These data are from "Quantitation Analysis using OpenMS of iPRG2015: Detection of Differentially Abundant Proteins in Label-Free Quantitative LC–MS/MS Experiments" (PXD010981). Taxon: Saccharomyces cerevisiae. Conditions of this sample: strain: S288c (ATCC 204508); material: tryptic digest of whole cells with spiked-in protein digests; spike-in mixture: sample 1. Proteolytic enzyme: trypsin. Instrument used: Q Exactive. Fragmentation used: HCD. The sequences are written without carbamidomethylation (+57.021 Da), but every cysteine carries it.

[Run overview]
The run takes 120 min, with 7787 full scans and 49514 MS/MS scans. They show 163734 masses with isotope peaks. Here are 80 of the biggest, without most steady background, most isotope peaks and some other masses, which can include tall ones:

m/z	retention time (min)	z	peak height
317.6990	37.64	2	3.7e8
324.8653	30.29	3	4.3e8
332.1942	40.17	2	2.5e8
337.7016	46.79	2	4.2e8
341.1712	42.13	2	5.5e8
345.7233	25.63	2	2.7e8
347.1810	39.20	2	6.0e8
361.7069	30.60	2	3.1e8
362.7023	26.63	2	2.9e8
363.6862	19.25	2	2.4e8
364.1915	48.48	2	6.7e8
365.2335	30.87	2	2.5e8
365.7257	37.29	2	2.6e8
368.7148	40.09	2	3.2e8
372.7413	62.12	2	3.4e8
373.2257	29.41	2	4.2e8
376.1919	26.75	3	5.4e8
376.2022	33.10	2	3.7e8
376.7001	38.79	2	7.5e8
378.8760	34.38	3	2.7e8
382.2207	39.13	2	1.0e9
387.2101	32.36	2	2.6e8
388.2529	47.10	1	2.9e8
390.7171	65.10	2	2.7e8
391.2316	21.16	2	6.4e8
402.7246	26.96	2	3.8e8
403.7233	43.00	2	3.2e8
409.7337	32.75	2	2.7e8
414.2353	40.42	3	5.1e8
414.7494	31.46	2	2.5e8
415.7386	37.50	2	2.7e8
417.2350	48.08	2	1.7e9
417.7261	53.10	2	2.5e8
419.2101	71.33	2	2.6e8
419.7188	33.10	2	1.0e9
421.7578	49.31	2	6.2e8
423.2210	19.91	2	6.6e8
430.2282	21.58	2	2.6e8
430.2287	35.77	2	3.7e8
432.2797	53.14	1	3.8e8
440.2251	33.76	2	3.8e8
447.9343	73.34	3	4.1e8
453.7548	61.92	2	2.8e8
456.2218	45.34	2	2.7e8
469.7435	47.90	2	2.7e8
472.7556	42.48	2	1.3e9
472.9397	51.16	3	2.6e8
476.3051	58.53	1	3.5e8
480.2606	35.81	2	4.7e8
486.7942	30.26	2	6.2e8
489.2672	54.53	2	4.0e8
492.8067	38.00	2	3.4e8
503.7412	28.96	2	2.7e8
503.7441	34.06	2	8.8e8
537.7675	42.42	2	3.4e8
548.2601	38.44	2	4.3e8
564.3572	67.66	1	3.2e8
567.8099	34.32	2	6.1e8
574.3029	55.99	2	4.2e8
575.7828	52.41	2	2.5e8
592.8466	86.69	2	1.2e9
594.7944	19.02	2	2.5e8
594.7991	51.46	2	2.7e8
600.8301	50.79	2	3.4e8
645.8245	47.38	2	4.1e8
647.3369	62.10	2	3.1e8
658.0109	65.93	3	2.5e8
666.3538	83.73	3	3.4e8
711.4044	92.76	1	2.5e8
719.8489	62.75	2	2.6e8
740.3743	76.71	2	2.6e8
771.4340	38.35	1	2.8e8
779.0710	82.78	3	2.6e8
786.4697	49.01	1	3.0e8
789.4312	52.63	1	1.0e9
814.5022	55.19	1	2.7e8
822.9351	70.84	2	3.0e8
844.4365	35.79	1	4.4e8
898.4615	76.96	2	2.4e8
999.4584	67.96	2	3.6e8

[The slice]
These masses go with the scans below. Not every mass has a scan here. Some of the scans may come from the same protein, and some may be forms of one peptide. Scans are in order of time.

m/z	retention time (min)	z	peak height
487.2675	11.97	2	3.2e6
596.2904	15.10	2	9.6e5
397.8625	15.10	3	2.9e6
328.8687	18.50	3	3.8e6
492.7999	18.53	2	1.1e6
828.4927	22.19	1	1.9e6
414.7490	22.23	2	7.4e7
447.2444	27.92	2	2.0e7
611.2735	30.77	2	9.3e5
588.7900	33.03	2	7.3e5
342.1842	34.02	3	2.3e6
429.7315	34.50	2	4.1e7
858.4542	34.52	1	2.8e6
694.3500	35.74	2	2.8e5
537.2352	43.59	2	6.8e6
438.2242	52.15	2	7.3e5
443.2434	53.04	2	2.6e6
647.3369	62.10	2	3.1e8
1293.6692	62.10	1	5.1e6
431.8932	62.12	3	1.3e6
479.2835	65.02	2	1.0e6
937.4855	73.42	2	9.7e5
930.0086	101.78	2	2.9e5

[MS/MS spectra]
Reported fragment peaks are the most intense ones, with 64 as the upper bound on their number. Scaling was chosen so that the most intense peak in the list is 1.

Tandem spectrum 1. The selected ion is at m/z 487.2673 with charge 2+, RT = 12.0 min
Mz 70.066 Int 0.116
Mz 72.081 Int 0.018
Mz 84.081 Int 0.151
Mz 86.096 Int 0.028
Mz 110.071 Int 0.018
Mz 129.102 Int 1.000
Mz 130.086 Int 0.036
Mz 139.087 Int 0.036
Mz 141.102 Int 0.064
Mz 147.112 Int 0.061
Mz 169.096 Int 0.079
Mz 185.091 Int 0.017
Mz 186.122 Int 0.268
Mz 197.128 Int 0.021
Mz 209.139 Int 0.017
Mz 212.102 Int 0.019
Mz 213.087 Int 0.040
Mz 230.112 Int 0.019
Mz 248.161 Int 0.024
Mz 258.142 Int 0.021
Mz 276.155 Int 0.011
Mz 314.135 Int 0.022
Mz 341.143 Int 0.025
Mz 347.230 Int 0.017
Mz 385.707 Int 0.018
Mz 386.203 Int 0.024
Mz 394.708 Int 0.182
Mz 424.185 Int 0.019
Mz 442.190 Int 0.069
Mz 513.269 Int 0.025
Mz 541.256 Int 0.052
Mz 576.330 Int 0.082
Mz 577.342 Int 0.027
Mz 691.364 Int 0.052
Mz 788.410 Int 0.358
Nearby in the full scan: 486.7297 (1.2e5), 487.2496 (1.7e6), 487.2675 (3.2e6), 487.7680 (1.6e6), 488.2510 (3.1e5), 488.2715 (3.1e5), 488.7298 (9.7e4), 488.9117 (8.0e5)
Top hit: GKPDTQVTK - firm
Fragment matches: 147.112 -> y1, 248.161 -> y2, 347.230 -> y3, 576.330 -> y5, 691.364 -> y6, 788.410 -> y7, 394.708 -> y7^2+, 186.122 -> b2, 129.102 -> y1-18, 130.086 -> y1-17, 385.707 -> y7-18^2+, 386.203 -> y7-17^2+, 169.096 -> b2-17, 185.091 -> int(PD-28), 212.102 -> int(TQ-18), 213.087 -> int(PD), 230.112 -> int(TQ), 314.135 -> int(PDT), 442.190 -> int(PDTQ), 541.256 -> int(PDTQV), 70.066 -> imm P, 72.081 -> imm V, 84.081 -> imm K-17

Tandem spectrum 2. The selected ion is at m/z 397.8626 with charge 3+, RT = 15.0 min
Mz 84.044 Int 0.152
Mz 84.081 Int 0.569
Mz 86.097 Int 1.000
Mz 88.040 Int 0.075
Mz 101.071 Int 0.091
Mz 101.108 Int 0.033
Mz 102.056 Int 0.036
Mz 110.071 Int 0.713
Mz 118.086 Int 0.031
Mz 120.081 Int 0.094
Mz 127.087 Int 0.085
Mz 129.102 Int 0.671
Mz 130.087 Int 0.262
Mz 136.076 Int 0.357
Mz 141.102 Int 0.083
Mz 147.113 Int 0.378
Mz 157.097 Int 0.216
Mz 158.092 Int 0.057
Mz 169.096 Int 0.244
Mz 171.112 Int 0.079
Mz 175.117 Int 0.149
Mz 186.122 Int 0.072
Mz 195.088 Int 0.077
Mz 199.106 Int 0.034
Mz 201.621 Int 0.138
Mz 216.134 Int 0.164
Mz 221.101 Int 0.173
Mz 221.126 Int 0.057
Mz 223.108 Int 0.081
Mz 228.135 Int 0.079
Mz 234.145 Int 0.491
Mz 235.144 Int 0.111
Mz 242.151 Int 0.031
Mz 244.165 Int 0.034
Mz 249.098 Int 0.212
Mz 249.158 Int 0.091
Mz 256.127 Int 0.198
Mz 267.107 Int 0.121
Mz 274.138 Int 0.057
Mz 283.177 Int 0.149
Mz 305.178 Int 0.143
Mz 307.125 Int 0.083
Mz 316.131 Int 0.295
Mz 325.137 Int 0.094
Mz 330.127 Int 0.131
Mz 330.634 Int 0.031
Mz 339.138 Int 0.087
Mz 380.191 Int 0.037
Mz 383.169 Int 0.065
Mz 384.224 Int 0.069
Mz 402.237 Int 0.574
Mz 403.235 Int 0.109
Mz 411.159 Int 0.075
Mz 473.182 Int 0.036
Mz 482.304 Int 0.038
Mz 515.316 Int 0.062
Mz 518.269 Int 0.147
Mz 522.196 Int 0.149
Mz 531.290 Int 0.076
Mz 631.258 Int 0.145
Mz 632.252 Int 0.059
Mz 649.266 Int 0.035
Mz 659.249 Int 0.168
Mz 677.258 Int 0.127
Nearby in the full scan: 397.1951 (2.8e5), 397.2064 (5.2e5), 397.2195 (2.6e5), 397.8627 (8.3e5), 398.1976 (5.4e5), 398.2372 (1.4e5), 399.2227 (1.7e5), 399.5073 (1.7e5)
Top hit: EHTDGHIPASK - firm
Fragment matches: 147.113 -> y1, 234.145 -> y2, 305.178 -> y3, 402.237 -> y4, 201.621 -> y4^2+, 515.316 -> y5, 267.107 -> b2, 677.258 -> b6, 339.138 -> b6^2+, 129.102 -> y1-18, 130.087 -> y1-17, 216.134 -> y2-18, 384.224 -> y4-18, 249.158 -> y5-18^2+, 249.098 -> b2-18, 522.196 -> b5-18, 659.249 -> b6-18, 330.127 -> b6-18^2+, 102.056 -> a1, 649.266 -> a6, 141.102 -> int(PA-28), 169.096 -> int(PA), 195.088 -> int(GH), 256.127 -> int(PAS), 411.159 -> int(HTDG), 84.044 -> imm E-18, 84.081 -> imm K-17, 86.097 -> imm L/I, 88.040 -> imm D, 101.108 -> imm K, 110.071 -> imm H

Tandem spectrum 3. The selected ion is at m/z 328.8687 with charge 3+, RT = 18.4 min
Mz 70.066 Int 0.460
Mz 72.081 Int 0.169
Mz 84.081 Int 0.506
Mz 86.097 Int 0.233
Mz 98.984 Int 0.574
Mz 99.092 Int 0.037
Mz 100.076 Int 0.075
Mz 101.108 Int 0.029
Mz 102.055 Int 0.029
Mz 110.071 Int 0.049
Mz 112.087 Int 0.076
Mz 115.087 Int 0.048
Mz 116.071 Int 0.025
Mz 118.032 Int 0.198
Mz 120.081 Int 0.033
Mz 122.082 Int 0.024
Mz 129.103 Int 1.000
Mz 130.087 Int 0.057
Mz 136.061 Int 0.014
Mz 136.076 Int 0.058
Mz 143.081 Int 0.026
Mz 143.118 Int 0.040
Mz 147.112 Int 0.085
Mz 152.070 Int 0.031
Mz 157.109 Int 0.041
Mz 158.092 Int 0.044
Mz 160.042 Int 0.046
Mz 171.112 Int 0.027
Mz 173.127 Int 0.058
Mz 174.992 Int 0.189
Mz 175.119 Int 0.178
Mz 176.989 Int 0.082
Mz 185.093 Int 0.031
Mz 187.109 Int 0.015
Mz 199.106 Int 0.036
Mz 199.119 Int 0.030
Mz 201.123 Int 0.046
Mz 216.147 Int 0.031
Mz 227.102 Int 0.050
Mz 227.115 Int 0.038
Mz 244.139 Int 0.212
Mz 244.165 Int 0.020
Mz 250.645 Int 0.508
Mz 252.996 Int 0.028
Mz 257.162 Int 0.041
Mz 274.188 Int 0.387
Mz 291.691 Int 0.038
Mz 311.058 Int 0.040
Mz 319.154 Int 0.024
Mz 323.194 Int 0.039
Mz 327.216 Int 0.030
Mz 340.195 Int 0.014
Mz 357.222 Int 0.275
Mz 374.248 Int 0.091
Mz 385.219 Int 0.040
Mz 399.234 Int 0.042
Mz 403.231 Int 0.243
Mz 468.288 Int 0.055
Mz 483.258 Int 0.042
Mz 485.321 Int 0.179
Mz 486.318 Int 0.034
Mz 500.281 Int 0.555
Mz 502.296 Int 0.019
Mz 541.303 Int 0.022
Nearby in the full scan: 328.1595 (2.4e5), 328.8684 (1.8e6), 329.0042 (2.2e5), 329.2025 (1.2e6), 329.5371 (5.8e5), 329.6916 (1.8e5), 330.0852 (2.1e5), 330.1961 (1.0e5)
Top hit: RSLKPEVR - firm
Fragment matches: 175.119 -> y1, 274.188 -> y2, 403.231 -> y3, 500.281 -> y4, 250.645 -> y4^2+, 244.139 -> b2, 357.222 -> b3, 485.321 -> b4, 291.691 -> b5^2+, 157.109 -> y1-18, 158.092 -> y1-17, 257.162 -> y2-17, 385.219 -> y3-18, 483.258 -> y4-17, 227.115 -> b2-17, 340.195 -> b3-17, 468.288 -> b4-17, 216.147 -> a2, 323.194 -> precursor-17^3+, 173.127 -> int(SL-28), 199.106 -> int(PE-28), 201.123 -> int(SL), 227.102 -> int(PE), 70.066 -> imm P, 72.081 -> imm V, 84.081 -> imm K-17, 86.097 -> imm L/I, 101.108 -> imm K, 102.055 -> imm E, 112.087 -> imm R-17

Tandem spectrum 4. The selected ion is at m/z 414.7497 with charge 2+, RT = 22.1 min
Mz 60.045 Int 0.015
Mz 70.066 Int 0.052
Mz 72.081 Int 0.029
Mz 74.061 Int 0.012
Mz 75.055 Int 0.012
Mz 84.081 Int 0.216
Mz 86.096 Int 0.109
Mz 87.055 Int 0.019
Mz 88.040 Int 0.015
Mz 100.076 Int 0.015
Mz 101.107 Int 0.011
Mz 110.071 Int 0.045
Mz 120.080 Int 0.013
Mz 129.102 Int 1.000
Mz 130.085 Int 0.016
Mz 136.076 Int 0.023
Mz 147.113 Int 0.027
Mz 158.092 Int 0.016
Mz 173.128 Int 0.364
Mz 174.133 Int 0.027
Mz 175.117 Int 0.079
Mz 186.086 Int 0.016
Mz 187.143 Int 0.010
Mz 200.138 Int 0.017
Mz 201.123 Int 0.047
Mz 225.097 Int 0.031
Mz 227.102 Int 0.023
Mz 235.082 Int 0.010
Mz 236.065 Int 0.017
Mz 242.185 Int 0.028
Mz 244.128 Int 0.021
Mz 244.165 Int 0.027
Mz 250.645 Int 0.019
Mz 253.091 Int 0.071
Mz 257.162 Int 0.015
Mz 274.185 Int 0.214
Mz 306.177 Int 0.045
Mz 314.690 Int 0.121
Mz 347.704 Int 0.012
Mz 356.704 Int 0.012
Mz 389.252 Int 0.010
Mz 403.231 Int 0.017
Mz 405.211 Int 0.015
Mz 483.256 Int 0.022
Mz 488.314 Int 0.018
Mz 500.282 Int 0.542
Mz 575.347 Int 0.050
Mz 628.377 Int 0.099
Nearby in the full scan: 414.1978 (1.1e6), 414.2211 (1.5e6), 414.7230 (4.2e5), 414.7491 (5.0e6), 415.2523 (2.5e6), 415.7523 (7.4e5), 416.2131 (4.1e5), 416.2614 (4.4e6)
Against scan 3, the neutral mass is about 156.10 Da lighter. The peaks in common include that scan's y1, y2, y3, y4 and y4^2+. Shifted by that mass: that scan's b3 to 201.123 (b2 here).
Top hit: SLKPEVR - firm
Fragment matches: 175.117 -> y1, 274.185 -> y2, 403.231 -> y3, 500.282 -> y4, 250.645 -> y4^2+, 628.377 -> y5, 314.690 -> y5^2+, 201.123 -> b2, 158.092 -> y1-17, 257.162 -> y2-17, 483.256 -> y4-17, 306.177 -> y5-17^2+, 60.045 -> a1, 173.128 -> a2, 227.102 -> int(PE), 242.185 -> int(LK), 70.066 -> imm P, 72.081 -> imm V, 84.081 -> imm K-17, 86.096 -> imm L/I, 101.107 -> imm K, 174.133 -> a2 13C

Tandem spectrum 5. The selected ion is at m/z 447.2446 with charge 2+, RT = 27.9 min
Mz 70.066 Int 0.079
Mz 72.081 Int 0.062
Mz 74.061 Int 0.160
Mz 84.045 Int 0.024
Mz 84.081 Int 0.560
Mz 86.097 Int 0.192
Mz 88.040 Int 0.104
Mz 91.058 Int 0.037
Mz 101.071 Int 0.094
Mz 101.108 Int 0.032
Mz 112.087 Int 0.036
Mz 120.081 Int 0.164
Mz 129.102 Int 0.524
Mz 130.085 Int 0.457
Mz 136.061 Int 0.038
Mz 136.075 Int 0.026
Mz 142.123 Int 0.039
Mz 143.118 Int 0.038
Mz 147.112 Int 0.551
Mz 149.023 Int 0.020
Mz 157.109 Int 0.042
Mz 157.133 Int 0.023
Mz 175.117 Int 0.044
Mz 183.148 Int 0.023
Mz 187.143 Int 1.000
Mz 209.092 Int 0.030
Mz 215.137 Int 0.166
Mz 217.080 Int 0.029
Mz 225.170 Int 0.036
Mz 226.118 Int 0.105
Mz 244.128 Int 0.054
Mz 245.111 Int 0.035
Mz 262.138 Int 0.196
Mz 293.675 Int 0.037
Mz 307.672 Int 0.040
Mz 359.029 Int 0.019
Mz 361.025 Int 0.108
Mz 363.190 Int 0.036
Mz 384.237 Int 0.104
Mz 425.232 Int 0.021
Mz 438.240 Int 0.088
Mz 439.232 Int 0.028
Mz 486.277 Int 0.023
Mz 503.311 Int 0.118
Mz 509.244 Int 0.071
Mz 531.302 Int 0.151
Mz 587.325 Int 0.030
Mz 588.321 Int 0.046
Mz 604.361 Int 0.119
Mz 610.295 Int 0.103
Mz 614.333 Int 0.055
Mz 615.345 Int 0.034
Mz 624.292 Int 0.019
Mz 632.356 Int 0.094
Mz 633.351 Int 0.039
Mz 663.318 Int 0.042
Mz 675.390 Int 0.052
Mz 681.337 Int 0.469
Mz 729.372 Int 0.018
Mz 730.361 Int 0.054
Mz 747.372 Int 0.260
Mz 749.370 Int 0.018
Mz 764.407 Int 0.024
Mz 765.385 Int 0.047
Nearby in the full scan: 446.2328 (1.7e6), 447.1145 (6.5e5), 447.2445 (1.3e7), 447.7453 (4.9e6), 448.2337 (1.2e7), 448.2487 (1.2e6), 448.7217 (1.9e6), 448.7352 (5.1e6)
Top hit: RLGGFTDK - firm
Fragment matches: 147.112 -> y1, 262.138 -> y2, 363.190 -> y3, 624.292 -> y6, 384.237 -> b4, 531.302 -> b5, 632.356 -> b6, 747.372 -> b7, 129.102 -> y1-18, 130.085 -> y1-17, 244.128 -> y2-18, 245.111 -> y2-17, 614.333 -> b6-18, 307.672 -> b6-18^2+, 729.372 -> b7-18, 730.361 -> b7-17, 438.240 -> precursor-18^2+, 74.061 -> imm T, 84.081 -> imm K-17, 86.097 -> imm L/I, 88.040 -> imm D, 101.108 -> imm K, 112.087 -> imm R-17, 120.081 -> imm F

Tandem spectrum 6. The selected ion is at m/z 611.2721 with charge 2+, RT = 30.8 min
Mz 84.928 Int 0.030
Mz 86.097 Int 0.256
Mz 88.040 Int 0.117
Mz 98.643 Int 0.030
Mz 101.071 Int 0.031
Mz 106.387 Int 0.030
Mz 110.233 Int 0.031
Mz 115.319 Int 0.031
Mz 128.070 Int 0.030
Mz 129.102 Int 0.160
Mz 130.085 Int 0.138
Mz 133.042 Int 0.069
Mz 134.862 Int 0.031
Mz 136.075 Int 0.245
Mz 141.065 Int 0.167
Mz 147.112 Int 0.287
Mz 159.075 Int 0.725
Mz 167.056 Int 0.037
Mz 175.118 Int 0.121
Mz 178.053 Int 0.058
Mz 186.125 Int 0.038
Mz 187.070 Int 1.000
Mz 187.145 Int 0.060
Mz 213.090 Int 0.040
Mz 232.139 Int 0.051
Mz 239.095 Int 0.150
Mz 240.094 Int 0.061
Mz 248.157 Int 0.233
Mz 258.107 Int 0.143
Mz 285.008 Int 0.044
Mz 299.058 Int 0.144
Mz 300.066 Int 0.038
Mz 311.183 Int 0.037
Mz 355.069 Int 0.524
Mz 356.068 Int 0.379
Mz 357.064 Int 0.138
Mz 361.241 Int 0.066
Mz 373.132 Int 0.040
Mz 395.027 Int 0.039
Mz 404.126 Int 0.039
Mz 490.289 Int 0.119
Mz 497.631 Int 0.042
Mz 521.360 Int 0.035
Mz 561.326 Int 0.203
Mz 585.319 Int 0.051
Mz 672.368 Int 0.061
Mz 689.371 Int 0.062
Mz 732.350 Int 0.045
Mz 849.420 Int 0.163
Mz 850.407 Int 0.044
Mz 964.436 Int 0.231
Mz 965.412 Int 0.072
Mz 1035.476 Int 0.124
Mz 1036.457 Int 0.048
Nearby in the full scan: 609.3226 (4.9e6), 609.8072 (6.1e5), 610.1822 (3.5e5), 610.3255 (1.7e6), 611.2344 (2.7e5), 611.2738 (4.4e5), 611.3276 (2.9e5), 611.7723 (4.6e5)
Top hit: DAADCQAELTK - firm
Fragment matches: 147.112 -> y1, 248.157 -> y2, 361.241 -> y3, 490.289 -> y4, 561.326 -> y5, 689.371 -> y6, 849.420 -> y7, 964.436 -> y8, 1035.476 -> y9, 187.070 -> b2, 258.107 -> b3, 373.132 -> b4, 129.102 -> y1-18, 130.085 -> y1-17, 672.368 -> y6-17, 240.094 -> b3-18, 88.040 -> a1, 159.075 -> a2, 86.097 -> imm L/I, 101.071 -> imm Q, 133.042 -> imm C(cam)

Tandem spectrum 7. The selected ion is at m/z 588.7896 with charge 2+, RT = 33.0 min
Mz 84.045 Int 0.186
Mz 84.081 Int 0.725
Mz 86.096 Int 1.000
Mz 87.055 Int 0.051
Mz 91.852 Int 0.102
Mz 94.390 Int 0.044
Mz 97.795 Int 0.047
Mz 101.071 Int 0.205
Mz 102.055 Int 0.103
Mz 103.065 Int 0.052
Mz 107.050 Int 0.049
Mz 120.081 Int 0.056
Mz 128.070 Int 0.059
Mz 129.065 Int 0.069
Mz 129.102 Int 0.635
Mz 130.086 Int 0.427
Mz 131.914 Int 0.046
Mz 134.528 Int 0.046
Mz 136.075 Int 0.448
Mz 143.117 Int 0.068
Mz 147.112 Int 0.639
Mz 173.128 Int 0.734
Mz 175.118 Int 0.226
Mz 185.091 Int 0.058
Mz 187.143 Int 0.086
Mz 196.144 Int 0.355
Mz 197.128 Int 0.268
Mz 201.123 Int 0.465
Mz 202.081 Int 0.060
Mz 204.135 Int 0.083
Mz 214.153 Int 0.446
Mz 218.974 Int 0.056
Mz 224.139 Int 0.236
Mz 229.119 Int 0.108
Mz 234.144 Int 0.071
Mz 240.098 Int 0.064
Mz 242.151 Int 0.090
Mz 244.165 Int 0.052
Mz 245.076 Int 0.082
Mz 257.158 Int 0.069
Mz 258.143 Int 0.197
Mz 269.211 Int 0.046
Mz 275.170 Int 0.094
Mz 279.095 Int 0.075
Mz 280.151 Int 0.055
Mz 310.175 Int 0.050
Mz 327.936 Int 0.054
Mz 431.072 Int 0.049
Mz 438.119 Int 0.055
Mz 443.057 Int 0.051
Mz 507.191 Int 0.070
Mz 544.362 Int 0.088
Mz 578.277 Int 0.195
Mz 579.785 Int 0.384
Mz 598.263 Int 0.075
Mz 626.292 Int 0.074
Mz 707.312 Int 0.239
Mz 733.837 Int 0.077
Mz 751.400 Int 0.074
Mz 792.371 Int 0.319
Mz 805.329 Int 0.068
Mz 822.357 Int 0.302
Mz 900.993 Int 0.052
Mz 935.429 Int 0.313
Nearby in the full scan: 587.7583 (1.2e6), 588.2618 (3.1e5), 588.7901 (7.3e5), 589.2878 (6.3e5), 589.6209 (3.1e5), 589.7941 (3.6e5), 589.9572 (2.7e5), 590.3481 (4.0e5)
Top hit: QLLDESSEQK - firm
Fragment matches: 147.112 -> y1, 275.170 -> y2, 578.277 -> y5, 707.312 -> y6, 822.357 -> y7, 935.429 -> y8, 242.151 -> b2, 129.102 -> y1-18, 130.086 -> y1-17, 257.158 -> y2-18, 258.143 -> y2-17, 805.329 -> y7-17, 224.139 -> b2-18, 101.071 -> a1, 214.153 -> a2, 579.785 -> precursor-18^2+, 201.123 -> int(LD-28), 229.119 -> int(LD), 245.076 -> int(DE), 84.045 -> imm E-18, 84.081 -> imm K-17, 86.096 -> imm L/I, 102.055 -> imm E

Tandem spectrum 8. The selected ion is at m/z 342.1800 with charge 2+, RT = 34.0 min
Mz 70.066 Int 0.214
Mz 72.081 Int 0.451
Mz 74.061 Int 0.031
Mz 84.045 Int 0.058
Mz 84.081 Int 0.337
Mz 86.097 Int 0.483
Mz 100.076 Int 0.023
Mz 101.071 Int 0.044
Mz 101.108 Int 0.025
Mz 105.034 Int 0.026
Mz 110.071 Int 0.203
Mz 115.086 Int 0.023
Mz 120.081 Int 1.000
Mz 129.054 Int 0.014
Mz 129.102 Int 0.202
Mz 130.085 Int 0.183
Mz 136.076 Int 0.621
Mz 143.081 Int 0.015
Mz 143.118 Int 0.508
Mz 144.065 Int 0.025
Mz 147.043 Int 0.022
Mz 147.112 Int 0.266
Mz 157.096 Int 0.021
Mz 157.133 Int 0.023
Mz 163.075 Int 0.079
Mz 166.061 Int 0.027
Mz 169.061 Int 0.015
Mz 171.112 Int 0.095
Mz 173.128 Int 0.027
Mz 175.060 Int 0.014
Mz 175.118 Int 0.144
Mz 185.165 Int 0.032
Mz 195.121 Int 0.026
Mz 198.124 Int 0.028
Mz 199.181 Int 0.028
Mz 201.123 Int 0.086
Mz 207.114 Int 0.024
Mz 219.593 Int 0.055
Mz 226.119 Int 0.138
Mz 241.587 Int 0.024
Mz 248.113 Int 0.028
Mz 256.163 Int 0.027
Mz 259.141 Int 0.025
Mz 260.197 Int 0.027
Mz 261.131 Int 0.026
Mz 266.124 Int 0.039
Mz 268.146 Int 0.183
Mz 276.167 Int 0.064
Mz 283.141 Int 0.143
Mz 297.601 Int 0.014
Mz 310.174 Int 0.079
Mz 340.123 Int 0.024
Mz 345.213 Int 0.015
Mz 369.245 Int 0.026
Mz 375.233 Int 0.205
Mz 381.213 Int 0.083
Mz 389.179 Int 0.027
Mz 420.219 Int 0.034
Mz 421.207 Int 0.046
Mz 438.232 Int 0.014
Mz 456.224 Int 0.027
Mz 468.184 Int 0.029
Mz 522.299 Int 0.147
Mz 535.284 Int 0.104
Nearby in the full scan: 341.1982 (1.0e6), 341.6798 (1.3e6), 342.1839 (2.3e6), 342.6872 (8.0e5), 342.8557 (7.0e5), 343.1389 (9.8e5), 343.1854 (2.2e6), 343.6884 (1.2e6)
Top hit: no reliable match

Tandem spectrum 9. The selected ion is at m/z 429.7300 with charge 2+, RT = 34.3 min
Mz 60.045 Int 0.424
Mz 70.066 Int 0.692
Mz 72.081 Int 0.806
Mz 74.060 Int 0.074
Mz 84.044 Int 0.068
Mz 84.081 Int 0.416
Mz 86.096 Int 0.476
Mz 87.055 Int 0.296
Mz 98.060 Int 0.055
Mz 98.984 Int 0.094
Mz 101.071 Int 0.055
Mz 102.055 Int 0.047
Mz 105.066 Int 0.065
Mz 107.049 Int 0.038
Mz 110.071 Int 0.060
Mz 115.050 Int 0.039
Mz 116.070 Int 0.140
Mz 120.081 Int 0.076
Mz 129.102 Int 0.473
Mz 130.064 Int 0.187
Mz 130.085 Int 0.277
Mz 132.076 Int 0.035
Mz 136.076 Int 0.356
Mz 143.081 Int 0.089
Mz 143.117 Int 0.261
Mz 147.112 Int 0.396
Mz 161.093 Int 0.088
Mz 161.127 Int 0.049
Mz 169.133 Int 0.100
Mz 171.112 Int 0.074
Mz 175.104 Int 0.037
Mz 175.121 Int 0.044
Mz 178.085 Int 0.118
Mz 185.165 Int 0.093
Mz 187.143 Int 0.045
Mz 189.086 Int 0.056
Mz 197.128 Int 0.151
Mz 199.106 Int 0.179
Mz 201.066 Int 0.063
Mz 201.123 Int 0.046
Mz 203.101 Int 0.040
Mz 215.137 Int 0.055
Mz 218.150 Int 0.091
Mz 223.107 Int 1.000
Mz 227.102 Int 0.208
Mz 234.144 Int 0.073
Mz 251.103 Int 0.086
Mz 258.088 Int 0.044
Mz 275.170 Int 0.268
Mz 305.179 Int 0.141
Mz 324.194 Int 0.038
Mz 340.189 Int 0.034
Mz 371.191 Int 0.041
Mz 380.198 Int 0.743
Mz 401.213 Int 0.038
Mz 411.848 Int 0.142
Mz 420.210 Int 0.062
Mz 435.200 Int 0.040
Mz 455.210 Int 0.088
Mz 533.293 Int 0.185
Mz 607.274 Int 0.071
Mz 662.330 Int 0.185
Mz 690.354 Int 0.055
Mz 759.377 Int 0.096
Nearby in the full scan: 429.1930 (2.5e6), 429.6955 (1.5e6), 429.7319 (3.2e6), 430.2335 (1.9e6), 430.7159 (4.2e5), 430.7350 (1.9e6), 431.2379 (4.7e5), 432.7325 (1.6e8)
Top hit: VPELDASK - firm
Fragment matches: 147.112 -> y1, 234.144 -> y2, 305.179 -> y3, 420.210 -> y4, 533.293 -> y5, 662.330 -> y6, 759.377 -> y7, 380.198 -> y7^2+, 197.128 -> b2, 129.102 -> y1-18, 130.085 -> y1-17, 371.191 -> y7-18^2+, 169.133 -> a2, 199.106 -> int(PE-28), 227.102 -> int(PE), 455.210 -> int(PELD), 60.045 -> imm S, 70.066 -> imm P, 72.081 -> imm V, 84.044 -> imm E-18, 84.081 -> imm K-17, 86.096 -> imm L/I, 102.055 -> imm E

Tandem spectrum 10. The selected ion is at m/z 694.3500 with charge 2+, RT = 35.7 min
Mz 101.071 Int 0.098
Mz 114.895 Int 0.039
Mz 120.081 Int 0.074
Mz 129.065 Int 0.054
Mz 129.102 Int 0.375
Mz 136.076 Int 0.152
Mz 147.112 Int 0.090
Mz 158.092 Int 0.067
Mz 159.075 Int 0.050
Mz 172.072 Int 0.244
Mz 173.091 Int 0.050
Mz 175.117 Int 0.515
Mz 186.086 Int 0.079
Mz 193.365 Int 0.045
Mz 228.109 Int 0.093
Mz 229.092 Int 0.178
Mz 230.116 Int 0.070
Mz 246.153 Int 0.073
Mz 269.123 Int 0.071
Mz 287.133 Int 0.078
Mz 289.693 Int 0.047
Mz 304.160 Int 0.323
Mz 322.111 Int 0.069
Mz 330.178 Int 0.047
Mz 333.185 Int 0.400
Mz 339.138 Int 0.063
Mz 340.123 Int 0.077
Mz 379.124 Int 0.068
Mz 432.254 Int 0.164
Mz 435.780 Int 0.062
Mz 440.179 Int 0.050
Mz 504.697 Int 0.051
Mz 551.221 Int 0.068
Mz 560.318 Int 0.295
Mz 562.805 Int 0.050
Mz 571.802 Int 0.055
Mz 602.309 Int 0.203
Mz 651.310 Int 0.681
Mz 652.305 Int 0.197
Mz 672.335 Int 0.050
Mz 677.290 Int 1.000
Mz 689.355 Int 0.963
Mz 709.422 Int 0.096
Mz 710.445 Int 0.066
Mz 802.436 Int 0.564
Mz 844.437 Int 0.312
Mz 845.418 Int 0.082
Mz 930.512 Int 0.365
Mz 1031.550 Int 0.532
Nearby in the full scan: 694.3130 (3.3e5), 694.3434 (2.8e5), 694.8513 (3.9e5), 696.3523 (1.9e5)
Top hit: GNGQTQIEQVSAR - firm
Fragment matches: 175.117 -> y1, 246.153 -> y2, 333.185 -> y3, 432.254 -> y4, 560.318 -> y5, 689.355 -> y6, 802.436 -> y7, 930.512 -> y8, 1031.550 -> y9, 172.072 -> b2, 229.092 -> b3, 158.092 -> y1-17, 672.335 -> y6-17, 571.802 -> y10-17^2+, 339.138 -> b4-18, 340.123 -> b4-17, 159.075 -> int(SA), 186.086 -> int(GQ), 269.123 -> int(GQT-18), 287.133 -> int(GQT), 101.071 -> imm Q

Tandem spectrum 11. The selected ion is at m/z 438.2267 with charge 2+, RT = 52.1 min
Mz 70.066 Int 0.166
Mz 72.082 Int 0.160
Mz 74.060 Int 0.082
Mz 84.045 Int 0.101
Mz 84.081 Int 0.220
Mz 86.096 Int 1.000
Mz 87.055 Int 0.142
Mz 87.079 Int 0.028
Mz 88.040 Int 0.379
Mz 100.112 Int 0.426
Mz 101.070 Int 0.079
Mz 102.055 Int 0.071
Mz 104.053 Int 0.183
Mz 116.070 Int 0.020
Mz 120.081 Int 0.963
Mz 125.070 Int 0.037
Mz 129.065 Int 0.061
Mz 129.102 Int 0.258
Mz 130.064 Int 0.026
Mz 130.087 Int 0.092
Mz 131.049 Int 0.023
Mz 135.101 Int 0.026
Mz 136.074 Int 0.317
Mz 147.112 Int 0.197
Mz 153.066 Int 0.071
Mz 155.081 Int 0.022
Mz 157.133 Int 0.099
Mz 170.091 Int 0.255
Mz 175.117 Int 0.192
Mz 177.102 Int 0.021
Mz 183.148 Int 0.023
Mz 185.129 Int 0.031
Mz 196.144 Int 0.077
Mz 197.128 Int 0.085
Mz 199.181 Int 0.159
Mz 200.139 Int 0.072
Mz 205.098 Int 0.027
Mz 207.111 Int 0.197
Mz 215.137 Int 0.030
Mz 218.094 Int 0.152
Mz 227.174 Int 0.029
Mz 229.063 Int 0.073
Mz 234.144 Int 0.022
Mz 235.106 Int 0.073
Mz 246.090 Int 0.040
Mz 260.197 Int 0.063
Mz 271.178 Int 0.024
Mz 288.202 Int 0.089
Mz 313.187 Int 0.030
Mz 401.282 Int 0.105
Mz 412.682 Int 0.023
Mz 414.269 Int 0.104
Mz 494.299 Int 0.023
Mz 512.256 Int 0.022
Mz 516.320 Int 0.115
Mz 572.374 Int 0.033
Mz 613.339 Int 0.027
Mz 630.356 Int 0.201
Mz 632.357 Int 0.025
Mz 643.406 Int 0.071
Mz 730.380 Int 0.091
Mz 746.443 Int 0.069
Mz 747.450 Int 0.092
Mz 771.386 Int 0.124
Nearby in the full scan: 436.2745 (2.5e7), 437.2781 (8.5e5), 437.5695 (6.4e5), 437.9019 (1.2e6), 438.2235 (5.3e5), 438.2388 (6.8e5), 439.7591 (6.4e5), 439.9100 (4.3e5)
Top hit: NMNDLLR - good
Fragment matches: 175.117 -> y1, 288.202 -> y2, 401.282 -> y3, 516.320 -> y4, 630.356 -> y5, 246.090 -> b2, 271.178 -> y2-17, 613.339 -> y5-17, 229.063 -> b2-17, 87.055 -> a1, 218.094 -> a2, 86.096 -> imm L/I, 88.040 -> imm D, 104.053 -> imm M

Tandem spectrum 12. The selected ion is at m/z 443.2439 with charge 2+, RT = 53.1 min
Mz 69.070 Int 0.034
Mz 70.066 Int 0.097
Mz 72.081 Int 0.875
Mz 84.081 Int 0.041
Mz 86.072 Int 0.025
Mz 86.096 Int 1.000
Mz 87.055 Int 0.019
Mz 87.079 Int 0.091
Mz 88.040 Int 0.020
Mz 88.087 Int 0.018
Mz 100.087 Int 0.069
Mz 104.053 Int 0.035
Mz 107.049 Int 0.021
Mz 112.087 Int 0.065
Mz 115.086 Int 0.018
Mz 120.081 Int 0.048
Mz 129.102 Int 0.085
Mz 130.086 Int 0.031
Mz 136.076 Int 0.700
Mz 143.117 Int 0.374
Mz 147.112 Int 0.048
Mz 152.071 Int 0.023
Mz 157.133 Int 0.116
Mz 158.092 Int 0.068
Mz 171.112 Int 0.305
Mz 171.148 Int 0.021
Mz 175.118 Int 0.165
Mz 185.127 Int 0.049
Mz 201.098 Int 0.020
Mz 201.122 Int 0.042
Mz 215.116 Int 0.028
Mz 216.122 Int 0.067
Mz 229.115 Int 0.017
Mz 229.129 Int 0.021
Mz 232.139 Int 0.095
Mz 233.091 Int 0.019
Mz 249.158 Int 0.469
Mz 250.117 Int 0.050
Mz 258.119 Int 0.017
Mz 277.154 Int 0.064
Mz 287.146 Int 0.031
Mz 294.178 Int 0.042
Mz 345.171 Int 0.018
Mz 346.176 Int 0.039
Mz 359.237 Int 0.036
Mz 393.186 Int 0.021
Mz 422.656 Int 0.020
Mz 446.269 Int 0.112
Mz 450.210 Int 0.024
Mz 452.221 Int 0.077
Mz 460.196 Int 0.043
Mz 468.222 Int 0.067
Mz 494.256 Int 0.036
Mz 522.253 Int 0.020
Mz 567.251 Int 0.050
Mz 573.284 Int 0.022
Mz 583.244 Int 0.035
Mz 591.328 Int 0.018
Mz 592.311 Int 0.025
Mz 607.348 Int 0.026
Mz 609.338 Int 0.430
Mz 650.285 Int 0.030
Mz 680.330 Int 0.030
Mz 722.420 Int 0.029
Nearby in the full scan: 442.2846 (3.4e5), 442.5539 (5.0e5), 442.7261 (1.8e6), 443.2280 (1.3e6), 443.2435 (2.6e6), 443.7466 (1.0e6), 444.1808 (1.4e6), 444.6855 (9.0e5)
Top hit: YIYSLAR - firm
Fragment matches: 175.118 -> y1, 359.237 -> y3, 446.269 -> y4, 609.338 -> y5, 722.420 -> y6, 277.154 -> b2, 158.092 -> y1-17, 229.129 -> y2-17, 591.328 -> y5-18, 592.311 -> y5-17, 249.158 -> a2, 157.133 -> int(LA-28), 185.127 -> int(LA), 201.122 -> int(SL), 86.096 -> imm L/I, 112.087 -> imm R-17, 136.076 -> imm Y

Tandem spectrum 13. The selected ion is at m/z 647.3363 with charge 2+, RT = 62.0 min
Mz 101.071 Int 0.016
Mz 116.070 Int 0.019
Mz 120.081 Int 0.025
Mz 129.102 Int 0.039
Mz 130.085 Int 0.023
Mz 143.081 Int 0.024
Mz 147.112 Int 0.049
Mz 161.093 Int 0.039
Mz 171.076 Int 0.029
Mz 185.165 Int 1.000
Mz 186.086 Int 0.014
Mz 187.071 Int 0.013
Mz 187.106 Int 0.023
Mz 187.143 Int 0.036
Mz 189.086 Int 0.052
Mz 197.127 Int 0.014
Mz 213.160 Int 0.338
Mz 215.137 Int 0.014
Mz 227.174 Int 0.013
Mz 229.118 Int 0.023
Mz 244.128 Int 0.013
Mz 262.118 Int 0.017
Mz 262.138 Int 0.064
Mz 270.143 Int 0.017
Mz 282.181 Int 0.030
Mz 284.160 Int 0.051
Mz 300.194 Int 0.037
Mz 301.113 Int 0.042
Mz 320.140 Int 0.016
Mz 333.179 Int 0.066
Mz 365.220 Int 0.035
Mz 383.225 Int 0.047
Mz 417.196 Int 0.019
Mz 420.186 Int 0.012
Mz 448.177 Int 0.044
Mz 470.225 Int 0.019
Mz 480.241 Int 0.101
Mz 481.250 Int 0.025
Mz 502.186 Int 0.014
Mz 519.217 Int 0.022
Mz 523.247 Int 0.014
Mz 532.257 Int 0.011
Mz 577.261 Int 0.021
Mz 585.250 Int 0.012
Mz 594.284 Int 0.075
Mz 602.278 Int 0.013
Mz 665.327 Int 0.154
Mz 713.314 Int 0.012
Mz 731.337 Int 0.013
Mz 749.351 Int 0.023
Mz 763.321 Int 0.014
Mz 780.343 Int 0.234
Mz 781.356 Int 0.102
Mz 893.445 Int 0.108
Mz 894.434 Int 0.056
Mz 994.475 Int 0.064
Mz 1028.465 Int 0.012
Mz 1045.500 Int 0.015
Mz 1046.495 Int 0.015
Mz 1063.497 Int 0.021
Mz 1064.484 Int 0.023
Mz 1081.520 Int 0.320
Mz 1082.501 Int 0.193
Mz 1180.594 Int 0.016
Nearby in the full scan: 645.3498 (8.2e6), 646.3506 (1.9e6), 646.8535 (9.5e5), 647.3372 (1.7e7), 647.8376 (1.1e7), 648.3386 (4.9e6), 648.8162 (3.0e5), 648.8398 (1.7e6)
Top hit: LVSTIDANFADK - firm
Fragment matches: 147.112 -> y1, 262.138 -> y2, 333.179 -> y3, 480.241 -> y4, 594.284 -> y5, 665.327 -> y6, 780.343 -> y7, 893.445 -> y8, 994.475 -> y9, 1081.520 -> y10, 1180.594 -> y11, 213.160 -> b2, 300.194 -> b3, 129.102 -> y1-18, 130.085 -> y1-17, 244.128 -> y2-18, 577.261 -> y5-17, 763.321 -> y7-17, 1063.497 -> y10-18, 1064.484 -> y10-17, 532.257 -> y10-18^2+, 282.181 -> b3-18, 383.225 -> b4-18, 185.165 -> a2, 161.093 -> int(ST-28), 171.076 -> int(ST-18), 186.086 -> int(AN), 187.071 -> int(DA), 187.106 -> int(VS), 187.143 -> int(TI-28), 189.086 -> int(ST), 197.127 -> int(TI-18), 215.137 -> int(TI), 229.118 -> int(ID), 262.118 -> int(NF), 301.113 -> int(DAN), 417.196 -> int(STID), 120.081 -> imm F

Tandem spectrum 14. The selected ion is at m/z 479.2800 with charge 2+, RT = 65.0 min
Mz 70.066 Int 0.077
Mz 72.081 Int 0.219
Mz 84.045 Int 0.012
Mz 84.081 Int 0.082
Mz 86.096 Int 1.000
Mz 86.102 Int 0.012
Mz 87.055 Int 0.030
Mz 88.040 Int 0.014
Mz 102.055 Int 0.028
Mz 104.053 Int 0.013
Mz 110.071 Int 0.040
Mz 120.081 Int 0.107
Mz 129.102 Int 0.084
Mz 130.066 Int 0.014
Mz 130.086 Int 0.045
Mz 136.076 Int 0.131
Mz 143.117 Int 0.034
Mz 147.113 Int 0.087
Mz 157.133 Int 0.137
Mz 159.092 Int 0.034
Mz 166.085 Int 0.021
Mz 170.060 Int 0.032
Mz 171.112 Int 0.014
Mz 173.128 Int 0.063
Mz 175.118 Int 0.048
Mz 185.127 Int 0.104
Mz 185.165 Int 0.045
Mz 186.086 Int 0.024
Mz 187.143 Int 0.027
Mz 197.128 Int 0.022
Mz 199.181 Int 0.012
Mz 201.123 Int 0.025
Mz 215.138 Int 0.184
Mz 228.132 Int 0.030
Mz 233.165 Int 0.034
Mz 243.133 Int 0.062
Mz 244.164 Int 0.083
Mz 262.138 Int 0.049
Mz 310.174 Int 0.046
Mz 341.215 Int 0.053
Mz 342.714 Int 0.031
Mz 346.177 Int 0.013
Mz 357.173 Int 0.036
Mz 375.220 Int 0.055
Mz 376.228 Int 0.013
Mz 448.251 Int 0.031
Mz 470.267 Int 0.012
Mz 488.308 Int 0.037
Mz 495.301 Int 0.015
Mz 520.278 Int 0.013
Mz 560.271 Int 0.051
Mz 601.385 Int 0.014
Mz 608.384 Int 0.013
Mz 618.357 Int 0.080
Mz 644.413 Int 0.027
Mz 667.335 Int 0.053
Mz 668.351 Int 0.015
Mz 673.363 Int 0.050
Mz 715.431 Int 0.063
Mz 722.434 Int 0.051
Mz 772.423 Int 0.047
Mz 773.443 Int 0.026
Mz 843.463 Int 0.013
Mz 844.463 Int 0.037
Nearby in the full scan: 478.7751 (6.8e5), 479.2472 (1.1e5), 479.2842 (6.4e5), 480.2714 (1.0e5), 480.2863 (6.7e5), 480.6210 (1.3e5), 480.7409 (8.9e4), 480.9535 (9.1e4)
Top hit: LENLLLDK - fair; or LENILLDK - speculative
Mass alone cannot separate the I and L versions.
Fragment matches under the best match: 147.113 -> y1, 262.138 -> y2, 375.220 -> y3, 488.308 -> y4, 601.385 -> y5, 715.431 -> y6, 844.463 -> y7, 243.133 -> b2, 357.173 -> b3, 470.267 -> b4, 129.102 -> y1-18, 130.086 -> y1-17, 215.138 -> a2, 228.132 -> int(NL), 341.215 -> int(NLL), 84.045 -> imm E-18, 84.081 -> imm K-17, 86.096 -> imm L/I, 87.055 -> imm N, 88.040 -> imm D, 102.055 -> imm E

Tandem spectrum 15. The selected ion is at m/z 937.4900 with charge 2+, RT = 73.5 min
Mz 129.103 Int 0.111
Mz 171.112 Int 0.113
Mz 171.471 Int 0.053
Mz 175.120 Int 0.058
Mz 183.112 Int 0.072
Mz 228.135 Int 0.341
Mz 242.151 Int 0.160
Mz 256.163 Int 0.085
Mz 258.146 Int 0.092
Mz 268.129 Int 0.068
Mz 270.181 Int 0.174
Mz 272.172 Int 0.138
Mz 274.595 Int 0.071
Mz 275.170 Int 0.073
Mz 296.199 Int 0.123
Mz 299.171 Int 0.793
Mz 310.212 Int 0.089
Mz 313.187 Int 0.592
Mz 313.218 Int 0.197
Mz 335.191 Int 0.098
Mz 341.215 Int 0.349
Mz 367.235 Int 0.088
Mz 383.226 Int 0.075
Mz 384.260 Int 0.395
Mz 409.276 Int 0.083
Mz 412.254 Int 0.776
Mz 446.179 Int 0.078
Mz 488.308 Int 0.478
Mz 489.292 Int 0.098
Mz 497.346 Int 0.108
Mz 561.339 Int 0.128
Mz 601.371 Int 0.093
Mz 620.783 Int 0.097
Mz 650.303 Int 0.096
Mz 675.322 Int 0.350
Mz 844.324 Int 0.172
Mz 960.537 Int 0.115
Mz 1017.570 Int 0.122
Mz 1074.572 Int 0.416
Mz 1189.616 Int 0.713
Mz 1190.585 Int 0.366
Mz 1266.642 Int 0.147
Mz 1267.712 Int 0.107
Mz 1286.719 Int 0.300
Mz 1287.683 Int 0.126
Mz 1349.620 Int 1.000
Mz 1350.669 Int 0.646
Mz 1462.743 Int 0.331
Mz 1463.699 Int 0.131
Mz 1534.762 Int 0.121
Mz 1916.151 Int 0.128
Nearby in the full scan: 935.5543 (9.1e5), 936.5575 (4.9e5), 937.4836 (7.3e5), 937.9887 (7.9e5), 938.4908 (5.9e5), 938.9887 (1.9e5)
Top hit: IGVAAICN[+0.9840]GGGGASSIVIEK - firm
Fragment matches: 488.308 -> y4, 960.537 -> y10, 1017.570 -> y11, 1074.572 -> y12, 1189.616 -> y13, 1349.620 -> y14, 675.322 -> y14^2+, 1462.743 -> y15, 171.112 -> b2, 270.181 -> b3, 341.215 -> b4, 412.254 -> b5, 129.103 -> y1-18, 258.146 -> y2-18, 384.260 -> a5, 228.135 -> int(GVA), 242.151 -> int(VAA), 256.163 -> int(AAI), 299.171 -> int(GVAA)

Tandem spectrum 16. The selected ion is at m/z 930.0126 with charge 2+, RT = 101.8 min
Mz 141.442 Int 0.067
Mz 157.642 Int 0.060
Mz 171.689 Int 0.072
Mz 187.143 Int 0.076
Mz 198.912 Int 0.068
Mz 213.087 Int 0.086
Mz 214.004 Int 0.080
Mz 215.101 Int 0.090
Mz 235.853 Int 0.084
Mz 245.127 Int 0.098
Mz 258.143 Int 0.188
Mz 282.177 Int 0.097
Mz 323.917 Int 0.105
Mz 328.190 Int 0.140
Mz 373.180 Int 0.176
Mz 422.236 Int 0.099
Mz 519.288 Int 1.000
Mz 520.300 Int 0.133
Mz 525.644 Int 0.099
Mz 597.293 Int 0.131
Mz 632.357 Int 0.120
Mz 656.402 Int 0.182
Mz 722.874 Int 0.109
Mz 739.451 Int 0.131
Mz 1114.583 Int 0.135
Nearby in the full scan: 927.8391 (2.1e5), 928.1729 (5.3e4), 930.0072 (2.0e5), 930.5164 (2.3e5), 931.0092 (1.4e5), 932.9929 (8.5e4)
Top hit: [+42.0106]-ATIEDIKETALIPFQK - good
Fragment matches: 422.236 -> y3, 519.288 -> y4, 215.101 -> b2, 328.190 -> b3, 1114.583 -> b10, 258.143 -> y2-17, 245.127 -> int(PF)

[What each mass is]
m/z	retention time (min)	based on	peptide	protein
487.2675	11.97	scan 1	GKPDTQVTK	ERG10
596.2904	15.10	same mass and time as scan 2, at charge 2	EHTDGHIPASK	SBP1
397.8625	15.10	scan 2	EHTDGHIPASK	SBP1
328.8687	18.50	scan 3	RSLKPEVR	RPL24A (or a close relative)
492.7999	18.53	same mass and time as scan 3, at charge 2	RSLKPEVR	RPL24A (or a close relative)
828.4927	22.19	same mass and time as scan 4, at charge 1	SLKPEVR	RPL24A (or a close relative)
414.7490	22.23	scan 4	SLKPEVR	RPL24A (or a close relative)
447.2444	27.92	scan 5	RLGGFTDK	GND1
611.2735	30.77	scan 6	DAADCQAELTK	MLP2
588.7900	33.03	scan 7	QLLDESSEQK	MLP2
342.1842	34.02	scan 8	unassigned	-
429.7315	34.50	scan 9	VPELDASK	ERG10
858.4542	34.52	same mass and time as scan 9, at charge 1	VPELDASK	ERG10
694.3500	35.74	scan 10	GNGQTQIEQVSAR	KIN4
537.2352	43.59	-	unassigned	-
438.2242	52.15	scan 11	NMNDLLR	MLP2
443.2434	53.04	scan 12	YIYSLAR	SVP26
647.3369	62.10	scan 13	LVSTIDANFADK	RPL8A (or a close relative)
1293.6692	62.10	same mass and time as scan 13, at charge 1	LVSTIDANFADK	RPL8A (or a close relative)
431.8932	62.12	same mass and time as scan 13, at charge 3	LVSTIDANFADK	RPL8A (or a close relative)
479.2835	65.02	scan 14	LENLLLDK (I or L uncertain)	KIN4 (or a close relative)
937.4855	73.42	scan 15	IGVAAICN[+0.9840]GGGGASSIVIEK	ERG10
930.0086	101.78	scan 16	[+42.0106]-ATIEDIKETALIPFQK	RTR1

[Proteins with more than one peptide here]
- Scans 1, 9 and 15: 3 peptides of Acetyl-CoA acetyltransferase (ERG10, P41338). These scans cover residues 42-49, 212-220 and 378-397 of its 398 residues.
- Scans 3 and 4: 2 peptides of Large ribosomal subunit protein eL24A (RPL24A, P04449). These scans cover residues 94-101 of its 155 residues. Each could also come from a close relative.
- Scans 6, 7 and 11: 3 peptides of Protein MLP2 (MLP2, P40457). These scans cover residues 64-73, 278-284 and 1024-1034 of its 1679 residues.
- Scans 10 and 14: 2 peptides of Serine/threonine-protein kinase KIN4 (KIN4, Q01919). These scans cover residues 178-185 and 428-440 of its 800 residues. 1 of the peptides could also come from a close relative.